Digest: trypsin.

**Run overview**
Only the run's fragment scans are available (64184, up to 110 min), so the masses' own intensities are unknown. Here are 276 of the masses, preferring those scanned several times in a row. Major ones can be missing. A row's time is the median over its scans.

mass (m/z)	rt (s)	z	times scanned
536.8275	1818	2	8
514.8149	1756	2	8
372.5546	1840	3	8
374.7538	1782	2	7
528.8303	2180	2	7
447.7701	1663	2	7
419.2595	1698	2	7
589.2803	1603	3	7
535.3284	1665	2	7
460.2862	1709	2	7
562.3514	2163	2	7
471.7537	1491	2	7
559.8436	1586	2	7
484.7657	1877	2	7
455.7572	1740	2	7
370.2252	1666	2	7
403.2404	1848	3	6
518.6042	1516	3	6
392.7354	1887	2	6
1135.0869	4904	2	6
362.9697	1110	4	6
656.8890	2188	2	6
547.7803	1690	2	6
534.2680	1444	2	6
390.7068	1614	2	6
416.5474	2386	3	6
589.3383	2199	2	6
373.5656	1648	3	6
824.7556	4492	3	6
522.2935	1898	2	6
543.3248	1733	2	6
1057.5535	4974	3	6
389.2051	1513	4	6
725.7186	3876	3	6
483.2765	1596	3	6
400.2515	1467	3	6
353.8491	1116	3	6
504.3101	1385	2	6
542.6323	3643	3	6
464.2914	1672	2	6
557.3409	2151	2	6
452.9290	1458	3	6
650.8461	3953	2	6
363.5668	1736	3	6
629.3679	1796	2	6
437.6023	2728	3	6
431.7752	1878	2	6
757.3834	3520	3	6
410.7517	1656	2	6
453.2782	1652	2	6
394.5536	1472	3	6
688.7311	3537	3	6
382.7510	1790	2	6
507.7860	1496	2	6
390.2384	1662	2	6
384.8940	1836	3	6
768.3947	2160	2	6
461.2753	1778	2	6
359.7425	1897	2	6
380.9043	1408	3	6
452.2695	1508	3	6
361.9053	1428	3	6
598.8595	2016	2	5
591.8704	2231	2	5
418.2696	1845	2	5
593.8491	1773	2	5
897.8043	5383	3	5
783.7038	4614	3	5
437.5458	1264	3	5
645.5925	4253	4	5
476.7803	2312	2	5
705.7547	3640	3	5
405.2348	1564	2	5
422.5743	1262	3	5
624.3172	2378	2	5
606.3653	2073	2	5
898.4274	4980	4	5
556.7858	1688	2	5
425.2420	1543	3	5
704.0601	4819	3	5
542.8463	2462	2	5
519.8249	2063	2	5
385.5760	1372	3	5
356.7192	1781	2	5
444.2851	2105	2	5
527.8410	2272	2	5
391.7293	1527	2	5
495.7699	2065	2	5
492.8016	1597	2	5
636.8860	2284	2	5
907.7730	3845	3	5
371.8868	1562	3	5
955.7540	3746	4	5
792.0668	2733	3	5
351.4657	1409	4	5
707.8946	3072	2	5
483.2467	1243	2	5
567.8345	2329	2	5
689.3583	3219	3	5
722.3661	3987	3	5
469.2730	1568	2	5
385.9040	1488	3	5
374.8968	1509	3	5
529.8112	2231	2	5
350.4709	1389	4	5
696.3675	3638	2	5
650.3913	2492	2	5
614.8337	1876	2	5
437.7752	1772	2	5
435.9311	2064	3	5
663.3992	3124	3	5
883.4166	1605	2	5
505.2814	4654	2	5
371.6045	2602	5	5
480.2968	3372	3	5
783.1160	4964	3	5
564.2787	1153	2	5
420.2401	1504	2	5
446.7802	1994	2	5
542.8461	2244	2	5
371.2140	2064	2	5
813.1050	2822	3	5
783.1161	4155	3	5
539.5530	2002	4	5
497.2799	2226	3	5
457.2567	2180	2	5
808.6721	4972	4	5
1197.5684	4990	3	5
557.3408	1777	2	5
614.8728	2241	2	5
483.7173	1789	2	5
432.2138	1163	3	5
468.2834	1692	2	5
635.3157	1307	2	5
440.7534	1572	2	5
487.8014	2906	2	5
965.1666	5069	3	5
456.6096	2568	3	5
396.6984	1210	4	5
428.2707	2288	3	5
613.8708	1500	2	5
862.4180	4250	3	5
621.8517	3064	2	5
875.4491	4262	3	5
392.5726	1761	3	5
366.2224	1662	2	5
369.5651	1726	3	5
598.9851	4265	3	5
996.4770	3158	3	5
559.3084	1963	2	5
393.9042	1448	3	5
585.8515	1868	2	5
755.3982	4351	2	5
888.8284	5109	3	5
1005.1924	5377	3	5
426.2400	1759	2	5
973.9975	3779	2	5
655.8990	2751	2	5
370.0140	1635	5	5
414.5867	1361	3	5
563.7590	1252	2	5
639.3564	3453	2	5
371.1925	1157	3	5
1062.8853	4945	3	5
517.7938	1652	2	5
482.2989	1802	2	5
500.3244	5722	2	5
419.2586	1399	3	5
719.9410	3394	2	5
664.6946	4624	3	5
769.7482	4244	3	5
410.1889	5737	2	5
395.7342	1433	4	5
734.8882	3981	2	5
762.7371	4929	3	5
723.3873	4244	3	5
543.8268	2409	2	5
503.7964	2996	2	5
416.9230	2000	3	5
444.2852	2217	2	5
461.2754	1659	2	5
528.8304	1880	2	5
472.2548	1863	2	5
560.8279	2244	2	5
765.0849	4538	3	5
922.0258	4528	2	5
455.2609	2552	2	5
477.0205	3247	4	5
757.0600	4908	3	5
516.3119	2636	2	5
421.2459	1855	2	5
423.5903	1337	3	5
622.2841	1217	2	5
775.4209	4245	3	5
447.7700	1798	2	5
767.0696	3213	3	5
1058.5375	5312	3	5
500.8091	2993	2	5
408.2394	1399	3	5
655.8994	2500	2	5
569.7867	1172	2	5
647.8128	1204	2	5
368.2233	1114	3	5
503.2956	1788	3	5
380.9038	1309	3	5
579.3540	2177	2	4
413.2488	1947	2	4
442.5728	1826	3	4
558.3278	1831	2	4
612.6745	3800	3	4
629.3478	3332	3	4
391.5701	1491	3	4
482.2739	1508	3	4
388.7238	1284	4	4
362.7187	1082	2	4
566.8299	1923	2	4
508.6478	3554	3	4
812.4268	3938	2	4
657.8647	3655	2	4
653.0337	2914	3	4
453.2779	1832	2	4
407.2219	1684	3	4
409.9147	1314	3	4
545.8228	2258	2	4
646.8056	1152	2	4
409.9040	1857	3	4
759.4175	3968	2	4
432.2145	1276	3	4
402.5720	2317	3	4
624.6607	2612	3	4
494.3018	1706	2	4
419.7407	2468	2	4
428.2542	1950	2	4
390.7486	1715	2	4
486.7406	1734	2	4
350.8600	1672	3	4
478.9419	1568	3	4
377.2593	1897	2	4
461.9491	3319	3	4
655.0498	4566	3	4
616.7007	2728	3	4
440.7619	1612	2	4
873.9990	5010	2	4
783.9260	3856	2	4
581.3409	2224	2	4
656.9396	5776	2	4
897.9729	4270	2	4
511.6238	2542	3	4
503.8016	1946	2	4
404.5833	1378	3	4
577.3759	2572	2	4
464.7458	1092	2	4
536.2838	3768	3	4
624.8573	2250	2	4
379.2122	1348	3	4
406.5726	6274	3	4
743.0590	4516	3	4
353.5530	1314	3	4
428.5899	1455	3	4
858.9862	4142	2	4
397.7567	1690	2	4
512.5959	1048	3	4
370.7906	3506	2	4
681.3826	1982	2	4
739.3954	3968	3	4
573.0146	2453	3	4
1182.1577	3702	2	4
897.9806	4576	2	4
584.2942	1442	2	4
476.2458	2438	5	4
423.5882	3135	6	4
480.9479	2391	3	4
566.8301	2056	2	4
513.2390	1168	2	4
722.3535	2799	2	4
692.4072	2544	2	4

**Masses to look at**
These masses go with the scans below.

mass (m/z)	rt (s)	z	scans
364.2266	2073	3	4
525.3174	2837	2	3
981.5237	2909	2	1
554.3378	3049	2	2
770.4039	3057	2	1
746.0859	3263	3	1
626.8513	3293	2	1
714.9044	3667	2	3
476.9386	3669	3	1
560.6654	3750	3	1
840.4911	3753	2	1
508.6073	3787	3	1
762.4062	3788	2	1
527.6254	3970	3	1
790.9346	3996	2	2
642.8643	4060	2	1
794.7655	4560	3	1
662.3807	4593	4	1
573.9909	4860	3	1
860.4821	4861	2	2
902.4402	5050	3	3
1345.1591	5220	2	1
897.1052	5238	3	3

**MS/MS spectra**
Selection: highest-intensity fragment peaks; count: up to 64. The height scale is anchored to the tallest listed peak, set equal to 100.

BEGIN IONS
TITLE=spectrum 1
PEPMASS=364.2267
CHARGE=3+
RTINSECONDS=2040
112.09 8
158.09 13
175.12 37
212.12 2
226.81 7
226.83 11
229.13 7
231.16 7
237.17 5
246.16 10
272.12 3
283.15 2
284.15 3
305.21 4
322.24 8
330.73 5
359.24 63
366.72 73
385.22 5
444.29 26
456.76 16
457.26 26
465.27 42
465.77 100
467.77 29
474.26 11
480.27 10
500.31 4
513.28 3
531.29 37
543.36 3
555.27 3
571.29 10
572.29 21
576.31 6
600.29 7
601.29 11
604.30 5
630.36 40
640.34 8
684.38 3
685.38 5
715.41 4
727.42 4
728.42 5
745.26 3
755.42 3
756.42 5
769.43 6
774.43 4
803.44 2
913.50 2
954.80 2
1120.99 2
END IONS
Peptide candidates:
* [TMTpro]-RVGDLAR [very high]
Annotated peaks:
imm R-NH3: 112.09
y1-NH3: 158.09
y1: 175.12
y2-NH3: 229.13
b1++: 231.16
y2: 246.16
int. VGD: 272.12
cleaved tag: 305.21
y3: 359.24
b4++: 366.72
y4: 474.26
y5-H2O: 513.28
y5: 531.29
b2-NH3: 543.36
y6: 630.36
b4-NH3: 715.41

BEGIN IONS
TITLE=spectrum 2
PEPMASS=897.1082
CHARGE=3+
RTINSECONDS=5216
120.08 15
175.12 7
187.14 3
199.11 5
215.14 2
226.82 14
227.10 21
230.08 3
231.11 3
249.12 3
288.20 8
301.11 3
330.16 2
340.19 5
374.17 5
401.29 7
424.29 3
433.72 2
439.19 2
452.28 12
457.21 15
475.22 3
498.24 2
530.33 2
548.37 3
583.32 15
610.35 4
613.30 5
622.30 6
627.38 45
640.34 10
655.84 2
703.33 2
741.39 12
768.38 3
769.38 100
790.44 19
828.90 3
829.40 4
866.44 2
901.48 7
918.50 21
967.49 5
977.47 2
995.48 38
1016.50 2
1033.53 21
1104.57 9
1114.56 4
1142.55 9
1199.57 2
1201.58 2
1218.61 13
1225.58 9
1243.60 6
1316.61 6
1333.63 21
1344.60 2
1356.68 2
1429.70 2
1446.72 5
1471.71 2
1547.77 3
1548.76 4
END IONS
Peptide candidates:
* [TMTpro]-FMGEPEFTIDNADQYPEILR [very high]
Annotated peaks:
imm F: 120.08
y1: 175.12
int. TI-CO: 187.14
int. EP-CO: 199.11
int. TI: 215.14
int. EP: 227.10
int. DN: 230.08
int. FT-H2O: 231.11
int. FT: 249.12
y2: 288.20
int. DNA: 301.11
int. TID: 330.16
int. PEI: 340.19
int. PEF: 374.17
y3: 401.29
a1: 424.29
b1: 452.28
int. PEFT: 475.22
y4: 530.33
b2: 583.32
y5-NH3: 610.35
y5: 627.38
b3: 640.34
int. PEFTID: 703.33
a4: 741.39
b4: 769.38
y6: 790.44
b5: 866.44
y7-NH3: 901.48
y7: 918.50
a6: 967.49
b6-H2O: 977.47
b6: 995.48
y8-NH3: 1016.50
y8: 1033.53
y9: 1104.57
a7: 1114.56
b7: 1142.55
y10-NH3: 1201.58
y10: 1218.61
b8-H2O: 1225.58
b8: 1243.60
y11-NH3: 1316.61
y11: 1333.63
b9: 1356.68
y12-NH3: 1429.70
y12: 1446.72
b10: 1471.71
y13: 1547.77
y13 M+1: 1548.76

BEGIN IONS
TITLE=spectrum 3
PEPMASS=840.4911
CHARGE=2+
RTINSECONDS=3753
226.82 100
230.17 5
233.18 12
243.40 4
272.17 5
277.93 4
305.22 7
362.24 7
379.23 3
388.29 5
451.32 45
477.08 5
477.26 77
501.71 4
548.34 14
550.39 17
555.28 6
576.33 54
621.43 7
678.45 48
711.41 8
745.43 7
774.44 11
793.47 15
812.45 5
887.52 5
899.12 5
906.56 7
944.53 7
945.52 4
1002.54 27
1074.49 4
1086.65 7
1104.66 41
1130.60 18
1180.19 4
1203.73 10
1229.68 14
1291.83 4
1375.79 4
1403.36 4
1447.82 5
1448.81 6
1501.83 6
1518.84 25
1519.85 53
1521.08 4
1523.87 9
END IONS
Peptide candidates:
* [TMTpro]-GDVPTLDGAVK[TMTpro] [very high]
Annotated peaks:
cleaved tag: 305.22
b1: 362.24
y1: 451.32
b2: 477.26
a3: 548.34
y2: 550.39
int. PTLDGA: 555.28
b3: 576.33
y3: 621.43
y4: 678.45
b5: 774.44
y5: 793.47
b6: 887.52
y6: 906.56
b7: 1002.54
y8-H2O: 1086.65
y8: 1104.66
b9: 1130.60
y9: 1203.73
b10: 1229.68

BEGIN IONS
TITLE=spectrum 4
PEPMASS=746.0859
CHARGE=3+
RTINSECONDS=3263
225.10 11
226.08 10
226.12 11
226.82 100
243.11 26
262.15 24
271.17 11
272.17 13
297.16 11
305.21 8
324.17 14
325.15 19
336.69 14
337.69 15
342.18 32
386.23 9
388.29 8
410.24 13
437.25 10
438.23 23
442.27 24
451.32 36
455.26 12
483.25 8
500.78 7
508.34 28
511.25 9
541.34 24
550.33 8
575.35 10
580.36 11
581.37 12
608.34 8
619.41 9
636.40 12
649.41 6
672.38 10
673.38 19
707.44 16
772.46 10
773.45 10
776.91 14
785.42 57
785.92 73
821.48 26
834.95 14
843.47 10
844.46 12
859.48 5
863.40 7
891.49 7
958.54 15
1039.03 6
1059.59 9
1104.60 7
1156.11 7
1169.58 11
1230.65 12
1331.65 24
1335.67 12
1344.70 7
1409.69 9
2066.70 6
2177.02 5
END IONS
Peptide candidates:
* QNVLLVPQEGVTHNAQGK[TMTpro] [very high]
Annotated peaks:
b2-H2O: 225.10
b2-NH3: 226.08
int. PQ: 226.12
b2: 243.11
cleaved tag: 305.21
b3-H2O: 324.17
b3-NH3: 325.15
b3: 342.18
b4-H2O: 437.25
b4-NH3: 438.23
y1: 451.32
b4: 455.26
y2: 508.34
int. PQEGV: 511.25
b5-H2O: 550.33
y9++: 608.34
y3: 636.40
b6-H2O: 649.41
y4: 707.44
y12-NH3++: 776.91
y12++: 785.42
y12++ M+1: 785.92
y5: 821.48
y13++: 834.95
y14++: 891.49
y6: 958.54
y7: 1059.59

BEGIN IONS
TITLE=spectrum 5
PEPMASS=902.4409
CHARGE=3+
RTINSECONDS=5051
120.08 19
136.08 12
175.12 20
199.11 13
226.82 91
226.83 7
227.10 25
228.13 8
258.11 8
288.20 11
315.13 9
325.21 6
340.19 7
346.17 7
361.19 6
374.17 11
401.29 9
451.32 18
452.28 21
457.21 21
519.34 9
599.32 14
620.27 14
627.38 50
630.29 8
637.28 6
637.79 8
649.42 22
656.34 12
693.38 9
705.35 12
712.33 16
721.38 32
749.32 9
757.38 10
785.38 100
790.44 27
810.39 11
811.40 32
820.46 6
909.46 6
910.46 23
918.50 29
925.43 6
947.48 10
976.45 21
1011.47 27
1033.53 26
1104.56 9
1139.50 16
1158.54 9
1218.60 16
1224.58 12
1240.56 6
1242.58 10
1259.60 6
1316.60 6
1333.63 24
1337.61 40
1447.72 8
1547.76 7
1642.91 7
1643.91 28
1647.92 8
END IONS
Compared with scan 2, the neutral mass is about 16.00 Da heavier. Shared peaks include scan 2's y5, y6, y7, y8, y9, y10, y11 and y13. Shifted by that mass: scan 2's b2 to 599.32, b3 to 656.34, b4 to 785.38, b6 to 1011.47, b7 to 1158.54.
Peptide candidates:
* [TMTpro]-FM[Oxidation]GEPEFTIDNADQYPEILR [very high]
Annotated peaks:
imm F: 120.08
imm Y: 136.08
y1: 175.12
int. EP-CO: 199.11
int. EP: 227.10
y2: 288.20
int. ADQ: 315.13
int. PEI: 340.19
int. PEF: 374.17
y3: 401.29
b1: 452.28
b2: 599.32
y5: 627.38
b3: 656.34
b4-CH4SO: 721.38
a4: 757.38
b4: 785.38
y6: 790.44
y7: 918.50
b6-CH4SO: 947.48
b6: 1011.47
y8: 1033.53
y9: 1104.56
b7: 1158.54
y10: 1218.60
b8: 1259.60
y11-NH3: 1316.60
y11: 1333.63
y13: 1547.76

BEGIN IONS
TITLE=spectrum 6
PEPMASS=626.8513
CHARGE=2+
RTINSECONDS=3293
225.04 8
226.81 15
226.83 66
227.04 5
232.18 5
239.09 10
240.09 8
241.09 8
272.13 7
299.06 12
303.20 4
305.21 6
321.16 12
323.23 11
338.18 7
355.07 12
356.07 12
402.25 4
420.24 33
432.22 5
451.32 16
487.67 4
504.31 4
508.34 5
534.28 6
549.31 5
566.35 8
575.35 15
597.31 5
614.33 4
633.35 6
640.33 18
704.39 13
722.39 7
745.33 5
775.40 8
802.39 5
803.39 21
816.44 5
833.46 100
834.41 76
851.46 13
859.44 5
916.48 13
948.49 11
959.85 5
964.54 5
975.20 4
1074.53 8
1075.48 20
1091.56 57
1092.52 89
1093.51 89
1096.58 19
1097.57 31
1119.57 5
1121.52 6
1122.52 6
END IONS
Peptide candidates:
* [TMTpro]-N[Deamidated]NVAFIGGR [very high]
Annotated peaks:
y3-NH3: 272.13
cleaved tag: 305.21
y4: 402.25
b1: 420.24
int. NVAF: 432.22
b2: 534.28
y5: 549.31
b3: 633.35
b4: 704.39
y8-NH3: 816.44
y8: 833.46
b5: 851.46
b6: 964.54

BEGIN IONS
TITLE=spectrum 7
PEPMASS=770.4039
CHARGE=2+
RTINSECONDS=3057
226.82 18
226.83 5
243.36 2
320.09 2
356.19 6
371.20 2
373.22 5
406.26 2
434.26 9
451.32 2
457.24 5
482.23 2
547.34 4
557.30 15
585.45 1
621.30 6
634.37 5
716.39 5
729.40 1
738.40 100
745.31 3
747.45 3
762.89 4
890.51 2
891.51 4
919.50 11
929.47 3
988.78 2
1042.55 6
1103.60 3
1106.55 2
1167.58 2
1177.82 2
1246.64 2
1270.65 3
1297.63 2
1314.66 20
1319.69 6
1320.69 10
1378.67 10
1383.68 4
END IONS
Peptide candidates:
* [TMTpro]-EISIGDM[Oxidation]TPTR [very high]
Annotated peaks:
int. GDM[Oxidation]: 320.09
y3-NH3: 356.19
y3: 373.22
a1: 406.26
b1: 434.26
y4-NH3: 457.24
b2: 547.34
y5-CH4SO: 557.30
y5: 621.30
b3: 634.37
p-CH4SO++: 738.40
b4: 747.45
a6: 891.51
b6: 919.50
y9-CH4SO: 929.47
y10-CH4SO: 1042.55
y10: 1106.55
b8: 1167.58
b9-H2O: 1246.64

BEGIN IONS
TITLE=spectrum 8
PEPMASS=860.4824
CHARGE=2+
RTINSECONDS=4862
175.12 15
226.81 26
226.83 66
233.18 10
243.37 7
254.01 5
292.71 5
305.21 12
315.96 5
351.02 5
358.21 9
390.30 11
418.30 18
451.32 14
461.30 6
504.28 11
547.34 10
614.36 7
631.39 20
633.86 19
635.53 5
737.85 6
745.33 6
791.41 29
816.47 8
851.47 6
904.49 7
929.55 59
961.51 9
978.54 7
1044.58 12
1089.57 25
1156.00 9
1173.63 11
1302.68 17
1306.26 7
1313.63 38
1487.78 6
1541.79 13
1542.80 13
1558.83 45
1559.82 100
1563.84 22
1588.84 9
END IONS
Peptide candidates:
* [TMTpro]-LEEDLGQPLFVR [very high]
Annotated peaks:
y1: 175.12
cleaved tag: 305.21
int. PLF: 358.21
a1: 390.30
b1: 418.30
b2: 547.34
y5-NH3: 614.36
y5: 631.39
b4: 791.41
y7: 816.47
b5: 904.49
y8: 929.55
b6: 961.51
y9: 1044.58
b7: 1089.57
y10: 1173.63
y11: 1302.68

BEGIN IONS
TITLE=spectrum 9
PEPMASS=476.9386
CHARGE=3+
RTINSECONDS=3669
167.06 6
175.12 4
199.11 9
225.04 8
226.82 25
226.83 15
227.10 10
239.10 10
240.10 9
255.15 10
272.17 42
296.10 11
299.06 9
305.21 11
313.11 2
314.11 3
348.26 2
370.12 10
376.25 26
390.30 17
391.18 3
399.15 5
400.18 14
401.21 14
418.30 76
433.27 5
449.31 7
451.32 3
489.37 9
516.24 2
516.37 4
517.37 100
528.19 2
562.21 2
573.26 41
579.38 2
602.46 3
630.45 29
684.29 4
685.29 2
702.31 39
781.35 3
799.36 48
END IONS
Peptide candidates:
* [TMTpro]-IVLPEGDEPR [very high]
Annotated peaks:
y1: 175.12
int. PE-CO: 199.11
int. PE: 227.10
y2-NH3: 255.15
y2: 272.17
cleaved tag: 305.21
a1: 390.30
y7-H2O++: 391.18
int. PEGD: 399.15
y7++: 400.18
y3: 401.21
b1: 418.30
a2: 489.37
y4: 516.24
b2: 517.37
int. PEGDE: 528.19
y5: 573.26
a3: 602.46
b3: 630.45
y6-H2O: 684.29
y6: 702.31
y7-H2O: 781.35
y7: 799.36

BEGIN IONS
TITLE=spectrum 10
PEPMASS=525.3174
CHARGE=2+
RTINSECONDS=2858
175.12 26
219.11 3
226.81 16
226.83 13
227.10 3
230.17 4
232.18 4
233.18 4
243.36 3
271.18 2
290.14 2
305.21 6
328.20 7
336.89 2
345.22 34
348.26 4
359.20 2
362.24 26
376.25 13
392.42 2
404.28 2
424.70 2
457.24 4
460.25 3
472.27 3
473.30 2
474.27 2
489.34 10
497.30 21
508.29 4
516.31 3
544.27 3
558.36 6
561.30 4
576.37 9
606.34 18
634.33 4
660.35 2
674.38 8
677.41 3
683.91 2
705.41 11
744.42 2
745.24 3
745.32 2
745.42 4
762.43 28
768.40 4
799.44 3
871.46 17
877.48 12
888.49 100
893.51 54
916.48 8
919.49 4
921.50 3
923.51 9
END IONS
Peptide candidates:
* [TMTpro]-ALSEGLR [high]
Annotated peaks:
y1: 175.12
y2-NH3: 271.18
cleaved tag: 305.21
y3-NH3: 328.20
y3: 345.22
a1: 348.26
b1: 376.25
y4-NH3: 457.24
y4: 474.27
b2: 489.34
p-H2O++: 516.31
y5-NH3: 544.27
b3-H2O: 558.36
y5: 561.30
b3: 576.37
y6: 674.38
a4: 677.41
b4: 705.41
b5-H2O: 744.42
b5: 762.43

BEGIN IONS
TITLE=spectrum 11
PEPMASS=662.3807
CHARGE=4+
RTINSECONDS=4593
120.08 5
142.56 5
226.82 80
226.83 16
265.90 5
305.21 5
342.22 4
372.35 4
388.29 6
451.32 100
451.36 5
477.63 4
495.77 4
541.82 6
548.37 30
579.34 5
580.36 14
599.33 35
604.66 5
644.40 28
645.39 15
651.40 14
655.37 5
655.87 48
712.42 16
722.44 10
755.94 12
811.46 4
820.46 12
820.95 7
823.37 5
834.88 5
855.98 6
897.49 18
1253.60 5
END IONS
Peptide candidates:
* [TMTpro]-K[TMTpro]DTEDIISEATLAAEK[TMTpro] [very high]
Annotated peaks:
cleaved tag: 305.21
y1: 451.32
b4++: 541.82
y2: 580.36
b5++: 599.33
y3: 651.40
b6++: 655.87
b7++: 712.42
y4: 722.44
b8++: 755.94
b9-H2O++: 811.46
b9++: 820.46
b10++: 855.98
b11-H2O++: 897.49

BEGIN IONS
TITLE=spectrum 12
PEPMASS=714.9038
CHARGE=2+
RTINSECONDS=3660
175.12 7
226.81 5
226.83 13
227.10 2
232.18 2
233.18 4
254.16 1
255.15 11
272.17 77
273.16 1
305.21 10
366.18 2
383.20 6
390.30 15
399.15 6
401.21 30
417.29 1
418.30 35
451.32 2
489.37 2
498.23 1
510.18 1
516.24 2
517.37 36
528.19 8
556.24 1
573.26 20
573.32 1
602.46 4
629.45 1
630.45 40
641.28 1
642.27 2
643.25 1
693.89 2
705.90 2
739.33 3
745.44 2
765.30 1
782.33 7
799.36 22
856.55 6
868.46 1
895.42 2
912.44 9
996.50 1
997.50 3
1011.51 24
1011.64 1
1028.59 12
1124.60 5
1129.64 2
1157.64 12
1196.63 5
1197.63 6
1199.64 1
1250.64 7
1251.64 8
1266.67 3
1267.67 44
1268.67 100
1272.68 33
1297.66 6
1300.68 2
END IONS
The same neutral mass as scan 9, at another charge and at about the same time. The peaks in common include scan 9's b2, b3, y1, y2, y3, y4, y5 and y7.
Peptide candidates:
* [TMTpro]-IVLPEGDEPR [very high]
Annotated peaks:
y1: 175.12
int. PE: 227.10
y2-H2O: 254.16
y2-NH3: 255.15
y2: 272.17
cleaved tag: 305.21
y3-H2O: 383.20
a1: 390.30
int. PEGD: 399.15
y3: 401.21
b1: 418.30
a2: 489.37
y4-H2O: 498.23
y4: 516.24
b2: 517.37
int. PEGDE: 528.19
y5-NH3: 556.24
y5: 573.26
a3: 602.46
b3: 630.45
p-H2O++: 705.90
y7-NH3: 782.33
y7: 799.36
b5: 856.55
y8-NH3: 895.42
y8: 912.44
y9: 1011.51
b7: 1028.59
a8: 1129.64
b8: 1157.64

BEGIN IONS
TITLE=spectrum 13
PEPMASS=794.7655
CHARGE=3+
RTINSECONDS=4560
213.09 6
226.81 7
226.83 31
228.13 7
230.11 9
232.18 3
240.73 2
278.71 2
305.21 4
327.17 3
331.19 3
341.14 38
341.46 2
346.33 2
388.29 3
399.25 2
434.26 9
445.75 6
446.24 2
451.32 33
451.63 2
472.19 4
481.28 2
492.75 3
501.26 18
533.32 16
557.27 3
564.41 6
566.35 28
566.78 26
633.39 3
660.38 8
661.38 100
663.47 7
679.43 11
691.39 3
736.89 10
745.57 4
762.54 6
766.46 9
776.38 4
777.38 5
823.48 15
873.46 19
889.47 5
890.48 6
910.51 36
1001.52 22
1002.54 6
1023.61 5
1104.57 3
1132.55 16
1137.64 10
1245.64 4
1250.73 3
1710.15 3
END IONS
Peptide candidates:
* [TMTpro]-EVQPDQMINISGSLDK[TMTpro] [very high]
Annotated peaks:
int. PD: 213.09
int. VQ: 228.13
cleaved tag: 305.21
int. QPD: 341.14
b1: 434.26
y1: 451.32
int. PDQM: 472.19
b2: 533.32
y2: 566.35
a3: 633.39
b3: 661.38
y3: 679.43
y10++: 691.39
y4: 766.46
y5: 823.48
b5: 873.46
y6: 910.51
b6: 1001.52
a7: 1104.57
b7: 1132.55
y8: 1137.64
b8: 1245.64
y9: 1250.73
Likely co-fragmented peptide: [TMTpro]-DANGNILQDGDTVVVIK[TMTpro]/3 at m/z 793.78, with y2 564.41, y3 663.47, y4 762.54, b5 776.38, b6 889.47

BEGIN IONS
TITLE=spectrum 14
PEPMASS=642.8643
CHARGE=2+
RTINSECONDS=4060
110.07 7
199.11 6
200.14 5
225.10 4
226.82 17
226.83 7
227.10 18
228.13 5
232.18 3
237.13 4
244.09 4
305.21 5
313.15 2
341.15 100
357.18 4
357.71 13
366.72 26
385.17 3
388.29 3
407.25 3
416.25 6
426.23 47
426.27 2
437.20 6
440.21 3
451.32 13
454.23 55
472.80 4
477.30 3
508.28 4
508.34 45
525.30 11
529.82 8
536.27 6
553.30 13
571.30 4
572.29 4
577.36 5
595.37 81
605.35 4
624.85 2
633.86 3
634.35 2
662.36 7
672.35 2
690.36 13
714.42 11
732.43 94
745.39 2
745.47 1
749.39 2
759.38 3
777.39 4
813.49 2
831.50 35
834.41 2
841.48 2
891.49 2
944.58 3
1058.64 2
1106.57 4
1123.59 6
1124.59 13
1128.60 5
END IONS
Peptide candidates: unknown

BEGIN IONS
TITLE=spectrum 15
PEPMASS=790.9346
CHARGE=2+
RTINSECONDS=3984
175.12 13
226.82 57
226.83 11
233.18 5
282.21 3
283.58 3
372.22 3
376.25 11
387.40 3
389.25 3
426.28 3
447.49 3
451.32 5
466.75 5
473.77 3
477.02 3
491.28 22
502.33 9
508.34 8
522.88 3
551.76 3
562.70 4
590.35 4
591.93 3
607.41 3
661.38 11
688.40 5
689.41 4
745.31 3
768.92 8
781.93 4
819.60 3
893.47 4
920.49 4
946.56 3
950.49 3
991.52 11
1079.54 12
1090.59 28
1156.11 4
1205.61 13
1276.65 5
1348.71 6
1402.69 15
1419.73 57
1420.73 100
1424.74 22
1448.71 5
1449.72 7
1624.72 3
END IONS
Peptide candidates:
* [TMTpro]-ADVAMTGEITLR [very high]
Annotated peaks:
y1: 175.12
y3-NH3: 372.22
b1: 376.25
y3: 389.25
b2: 491.28
y4: 502.33
b3: 590.35
b4: 661.38
y6: 688.40
p-H2O++: 781.93
b6: 893.47
y8: 920.49
b7: 950.49
y9: 991.52
b8: 1079.54
y10: 1090.59
y11: 1205.61

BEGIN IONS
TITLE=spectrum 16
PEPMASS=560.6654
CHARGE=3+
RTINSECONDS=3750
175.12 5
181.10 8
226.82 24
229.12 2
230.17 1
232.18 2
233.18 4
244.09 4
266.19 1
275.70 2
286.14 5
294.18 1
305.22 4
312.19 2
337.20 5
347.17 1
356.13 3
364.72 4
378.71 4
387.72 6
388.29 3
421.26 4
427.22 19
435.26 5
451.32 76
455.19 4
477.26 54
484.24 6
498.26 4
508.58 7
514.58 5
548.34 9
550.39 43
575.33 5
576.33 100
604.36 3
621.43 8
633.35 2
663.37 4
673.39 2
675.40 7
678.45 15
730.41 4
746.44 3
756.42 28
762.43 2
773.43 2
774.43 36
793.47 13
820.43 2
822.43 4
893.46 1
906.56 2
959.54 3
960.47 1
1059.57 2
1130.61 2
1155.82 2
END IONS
Same neutral mass as scan 3, in a different charge state and at about the same time. Recurring here: that scan's b5, b9, y1, y2, y3, y4, y5 and y6.
Peptide candidates:
* [TMTpro]-GDVPTLDGAVK[TMTpro] [very high]
Annotated peaks:
int. LD: 229.12
int. DGA: 244.09
y2++: 275.70
int. LDG: 286.14
int. PTL-H2O: 294.18
cleaved tag: 305.22
int. PTL: 312.19
int. PTLD: 427.22
y1: 451.32
b2: 477.26
int. PTLDG: 484.24
a3: 548.34
y2: 550.39
b3: 576.33
y3: 621.43
b4: 673.39
y4: 678.45
a5: 746.44
b5-H2O: 756.42
b5: 774.43
y5: 793.47
y6: 906.56
b8: 1059.57
b9: 1130.61

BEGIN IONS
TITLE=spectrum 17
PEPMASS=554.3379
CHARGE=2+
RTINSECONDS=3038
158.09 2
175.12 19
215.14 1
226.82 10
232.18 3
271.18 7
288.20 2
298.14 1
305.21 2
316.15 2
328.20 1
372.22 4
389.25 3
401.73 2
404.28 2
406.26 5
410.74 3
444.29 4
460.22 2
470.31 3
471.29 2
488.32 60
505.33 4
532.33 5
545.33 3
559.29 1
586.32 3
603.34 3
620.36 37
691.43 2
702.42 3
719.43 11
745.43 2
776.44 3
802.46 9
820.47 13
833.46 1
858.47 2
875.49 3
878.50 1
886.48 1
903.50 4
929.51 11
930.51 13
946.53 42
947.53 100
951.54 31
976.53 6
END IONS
Peptide candidates:
* [TMTpro]-TVDVTIR [very high]
Annotated peaks:
y1-NH3: 158.09
y1: 175.12
int. TI: 215.14
y2-NH3: 271.18
y2: 288.20
int. DVT-H2O: 298.14
cleaved tag: 305.21
int. DVT: 316.15
y3-NH3: 372.22
y3: 389.25
b1: 406.26
y4-H2O: 470.31
y4-NH3: 471.29
y4: 488.32
b2: 505.33
p-H2O++: 545.33
y5-NH3: 586.32
y5: 603.34
b3: 620.36
a4: 691.43
y6: 702.42
b4: 719.43
b5-H2O: 802.46
b5: 820.47

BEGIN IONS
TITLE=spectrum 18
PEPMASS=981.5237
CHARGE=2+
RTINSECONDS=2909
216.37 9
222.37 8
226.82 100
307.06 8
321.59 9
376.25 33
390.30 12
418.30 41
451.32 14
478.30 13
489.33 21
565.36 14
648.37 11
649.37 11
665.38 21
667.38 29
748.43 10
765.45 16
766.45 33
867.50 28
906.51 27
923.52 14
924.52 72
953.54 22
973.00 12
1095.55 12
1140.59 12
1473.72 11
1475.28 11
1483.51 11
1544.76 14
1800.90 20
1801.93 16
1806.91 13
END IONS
Peptide candidates:
* [TMTpro]-LAQSYDGTQENK[TMTpro] [very high]
Annotated peaks:
a1: 390.30
b1: 418.30
y1: 451.32
b2: 489.33
y2: 565.36
b5: 867.50
y5: 923.52
p-NH3++: 973.00
y7: 1095.55
b8: 1140.59
y10: 1473.72
y11: 1544.76

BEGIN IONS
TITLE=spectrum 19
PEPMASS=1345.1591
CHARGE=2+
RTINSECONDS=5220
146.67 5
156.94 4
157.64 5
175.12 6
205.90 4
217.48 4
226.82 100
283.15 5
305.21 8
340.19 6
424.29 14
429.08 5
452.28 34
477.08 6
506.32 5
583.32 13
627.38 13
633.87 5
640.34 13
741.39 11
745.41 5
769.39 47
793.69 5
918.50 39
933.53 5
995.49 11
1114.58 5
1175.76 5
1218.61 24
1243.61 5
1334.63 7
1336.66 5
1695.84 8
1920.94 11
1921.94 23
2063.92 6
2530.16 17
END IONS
Same neutral mass as scan 2, in a different charge state and at about the same time. The peaks in common include that scan's b3, b4, b6, b8, y1, y5, y7 and y10.
Peptide candidates:
* [TMTpro]-FMGEPEFTIDNADQYPEILR [very high]
Annotated peaks:
y1: 175.12
cleaved tag: 305.21
int. PEI: 340.19
a1: 424.29
b1: 452.28
b2: 583.32
y5: 627.38
b3: 640.34
a4: 741.39
b4: 769.39
y7: 918.50
b6: 995.49
y10: 1218.61
b8: 1243.61
p-NH3++: 1336.66
y16: 1920.94
y16 M+1: 1921.94

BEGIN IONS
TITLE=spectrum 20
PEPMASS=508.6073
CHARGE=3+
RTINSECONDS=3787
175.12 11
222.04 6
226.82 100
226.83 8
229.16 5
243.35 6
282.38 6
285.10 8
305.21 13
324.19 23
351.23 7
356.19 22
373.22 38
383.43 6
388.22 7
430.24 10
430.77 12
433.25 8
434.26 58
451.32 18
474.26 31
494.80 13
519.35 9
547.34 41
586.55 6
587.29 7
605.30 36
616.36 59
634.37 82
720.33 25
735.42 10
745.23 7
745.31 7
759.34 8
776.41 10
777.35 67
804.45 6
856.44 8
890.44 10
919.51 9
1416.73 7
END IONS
Relative to scan 7, the neutral mass is about 15.99 Da lighter. Recurring here: that scan's b1, b2, b3, b6 and y3. Moved by the same mass: scan 7's y5 to 605.30.
Peptide candidates:
* [TMTpro]-EISIGDMTPTR [very high]
Annotated peaks:
y1: 175.12
cleaved tag: 305.21
y3-NH3: 356.19
y3: 373.22
b1: 434.26
y4: 474.26
a2: 519.35
b2: 547.34
y5-H2O: 587.29
y5: 605.30
b3-H2O: 616.36
b3: 634.37
y6: 720.33
y7-H2O: 759.34
y7: 777.35
y8: 890.44
b6: 919.51

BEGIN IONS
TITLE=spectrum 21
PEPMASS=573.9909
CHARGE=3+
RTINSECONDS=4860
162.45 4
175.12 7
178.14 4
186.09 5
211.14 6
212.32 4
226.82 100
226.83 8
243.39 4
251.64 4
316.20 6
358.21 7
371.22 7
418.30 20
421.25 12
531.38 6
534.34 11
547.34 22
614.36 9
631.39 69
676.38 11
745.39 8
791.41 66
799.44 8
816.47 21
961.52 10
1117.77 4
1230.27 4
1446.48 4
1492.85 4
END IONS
The same neutral mass as scan 8, at another charge and at about the same time. The peaks in common include that scan's b1, b2, b4, b6, y1, y5 and y7.
Peptide candidates:
* [TMTpro]-LEEDLGQPLFVR [very high]
Annotated peaks:
y1: 175.12
int. GQ: 186.09
int. PL: 211.14
y5++: 316.20
int. PLF: 358.21
b1: 418.30
y3: 421.25
y4: 534.34
b2: 547.34
y5-NH3: 614.36
y5: 631.39
b3: 676.38
b4: 791.41
y7-NH3: 799.44
y7: 816.47
b6: 961.52

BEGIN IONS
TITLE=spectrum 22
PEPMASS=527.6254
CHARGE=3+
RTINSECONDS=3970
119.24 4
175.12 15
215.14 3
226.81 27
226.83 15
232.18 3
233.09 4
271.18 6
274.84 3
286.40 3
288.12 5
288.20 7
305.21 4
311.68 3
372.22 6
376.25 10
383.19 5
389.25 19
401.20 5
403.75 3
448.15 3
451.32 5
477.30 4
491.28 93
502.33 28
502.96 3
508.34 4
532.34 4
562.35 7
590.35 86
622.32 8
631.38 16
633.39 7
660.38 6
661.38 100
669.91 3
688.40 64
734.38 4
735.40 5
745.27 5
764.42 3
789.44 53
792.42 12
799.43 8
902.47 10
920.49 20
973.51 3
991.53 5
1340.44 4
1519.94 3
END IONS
Same neutral mass as scan 15, at another charge and at about the same time. Recurring here: scan 15's b3, b4, y1, y3, y4, y6, y8 and y9.
Peptide candidates:
* [TMTpro]-ADVAMTGEITLR [very high]
Annotated peaks:
y1: 175.12
int. IT: 215.14
int. MT: 233.09
y2-NH3: 271.18
int. TGE: 288.12
y2: 288.20
cleaved tag: 305.21
y3-NH3: 372.22
b1: 376.25
y3: 389.25
int. TGEI: 401.20
b2: 491.28
y4: 502.33
a3: 562.35
b3: 590.35
y5: 631.38
a4: 633.39
b4: 661.38
y6: 688.40
y7: 789.44
b5: 792.42
y8-H2O: 902.47
y8: 920.49
y9-H2O: 973.51
y9: 991.53

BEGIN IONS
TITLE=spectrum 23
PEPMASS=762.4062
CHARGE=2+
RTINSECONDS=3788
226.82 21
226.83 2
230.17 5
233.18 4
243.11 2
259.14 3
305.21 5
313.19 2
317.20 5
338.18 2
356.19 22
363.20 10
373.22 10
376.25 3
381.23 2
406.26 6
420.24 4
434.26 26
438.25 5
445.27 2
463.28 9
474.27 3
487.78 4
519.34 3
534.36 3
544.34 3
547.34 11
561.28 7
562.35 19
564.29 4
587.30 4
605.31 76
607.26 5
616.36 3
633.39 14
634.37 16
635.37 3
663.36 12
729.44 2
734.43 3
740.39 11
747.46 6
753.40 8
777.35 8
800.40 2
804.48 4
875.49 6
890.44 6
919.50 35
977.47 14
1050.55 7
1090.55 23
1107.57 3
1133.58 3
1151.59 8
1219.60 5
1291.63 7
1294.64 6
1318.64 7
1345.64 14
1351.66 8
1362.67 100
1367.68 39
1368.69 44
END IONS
The same neutral mass as scan 20, at another charge and at about the same time. The peaks in common include scan 20's b2, b3, b6, y3, y4, y5, y7 and y8.
Peptide candidates:
* [TMTpro]-EISIGDMTPTR [very high]
Annotated peaks:
y2-NH3: 259.14
cleaved tag: 305.21
y3-NH3: 356.19
y3: 373.22
a1: 406.26
b1: 434.26
y4: 474.27
a2: 519.34
b2: 547.34
y5-H2O: 587.30
y5: 605.31
b3-H2O: 616.36
b3: 634.37
b4-H2O: 729.44
b4: 747.46
p-H2O++: 753.40
y7: 777.35
b5: 804.48
y8: 890.44
b6: 919.50
y9: 977.47
b7: 1050.55
y10: 1090.55
b8-H2O: 1133.58
b8: 1151.59

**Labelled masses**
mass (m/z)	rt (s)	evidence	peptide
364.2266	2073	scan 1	[TMTpro]-RVGDLAR
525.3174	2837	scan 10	[TMTpro]-ALSEGLR
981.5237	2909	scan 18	[TMTpro]-LAQSYDGTQENK[TMTpro]
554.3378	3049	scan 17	[TMTpro]-TVDVTIR
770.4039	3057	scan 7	[TMTpro]-EISIGDM[Oxidation]TPTR
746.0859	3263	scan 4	QNVLLVPQEGVTHNAQGK[TMTpro]
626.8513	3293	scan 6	[TMTpro]-N[Deamidated]NVAFIGGR
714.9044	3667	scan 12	[TMTpro]-IVLPEGDEPR
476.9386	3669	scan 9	[TMTpro]-IVLPEGDEPR
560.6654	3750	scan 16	[TMTpro]-GDVPTLDGAVK[TMTpro]
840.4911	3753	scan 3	[TMTpro]-GDVPTLDGAVK[TMTpro]
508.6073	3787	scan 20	[TMTpro]-EISIGDMTPTR
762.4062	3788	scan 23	[TMTpro]-EISIGDMTPTR
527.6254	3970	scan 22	[TMTpro]-ADVAMTGEITLR
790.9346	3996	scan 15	[TMTpro]-ADVAMTGEITLR
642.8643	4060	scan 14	not assigned
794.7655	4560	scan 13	[TMTpro]-EVQPDQMINISGSLDK[TMTpro]
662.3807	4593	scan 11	[TMTpro]-K[TMTpro]DTEDIISEATLAAEK[TMTpro]
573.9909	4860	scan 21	[TMTpro]-LEEDLGQPLFVR
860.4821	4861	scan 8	[TMTpro]-LEEDLGQPLFVR
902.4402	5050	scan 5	[TMTpro]-FM[Oxidation]GEPEFTIDNADQYPEILR
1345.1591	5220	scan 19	[TMTpro]-FMGEPEFTIDNADQYPEILR
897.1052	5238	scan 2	[TMTpro]-FMGEPEFTIDNADQYPEILR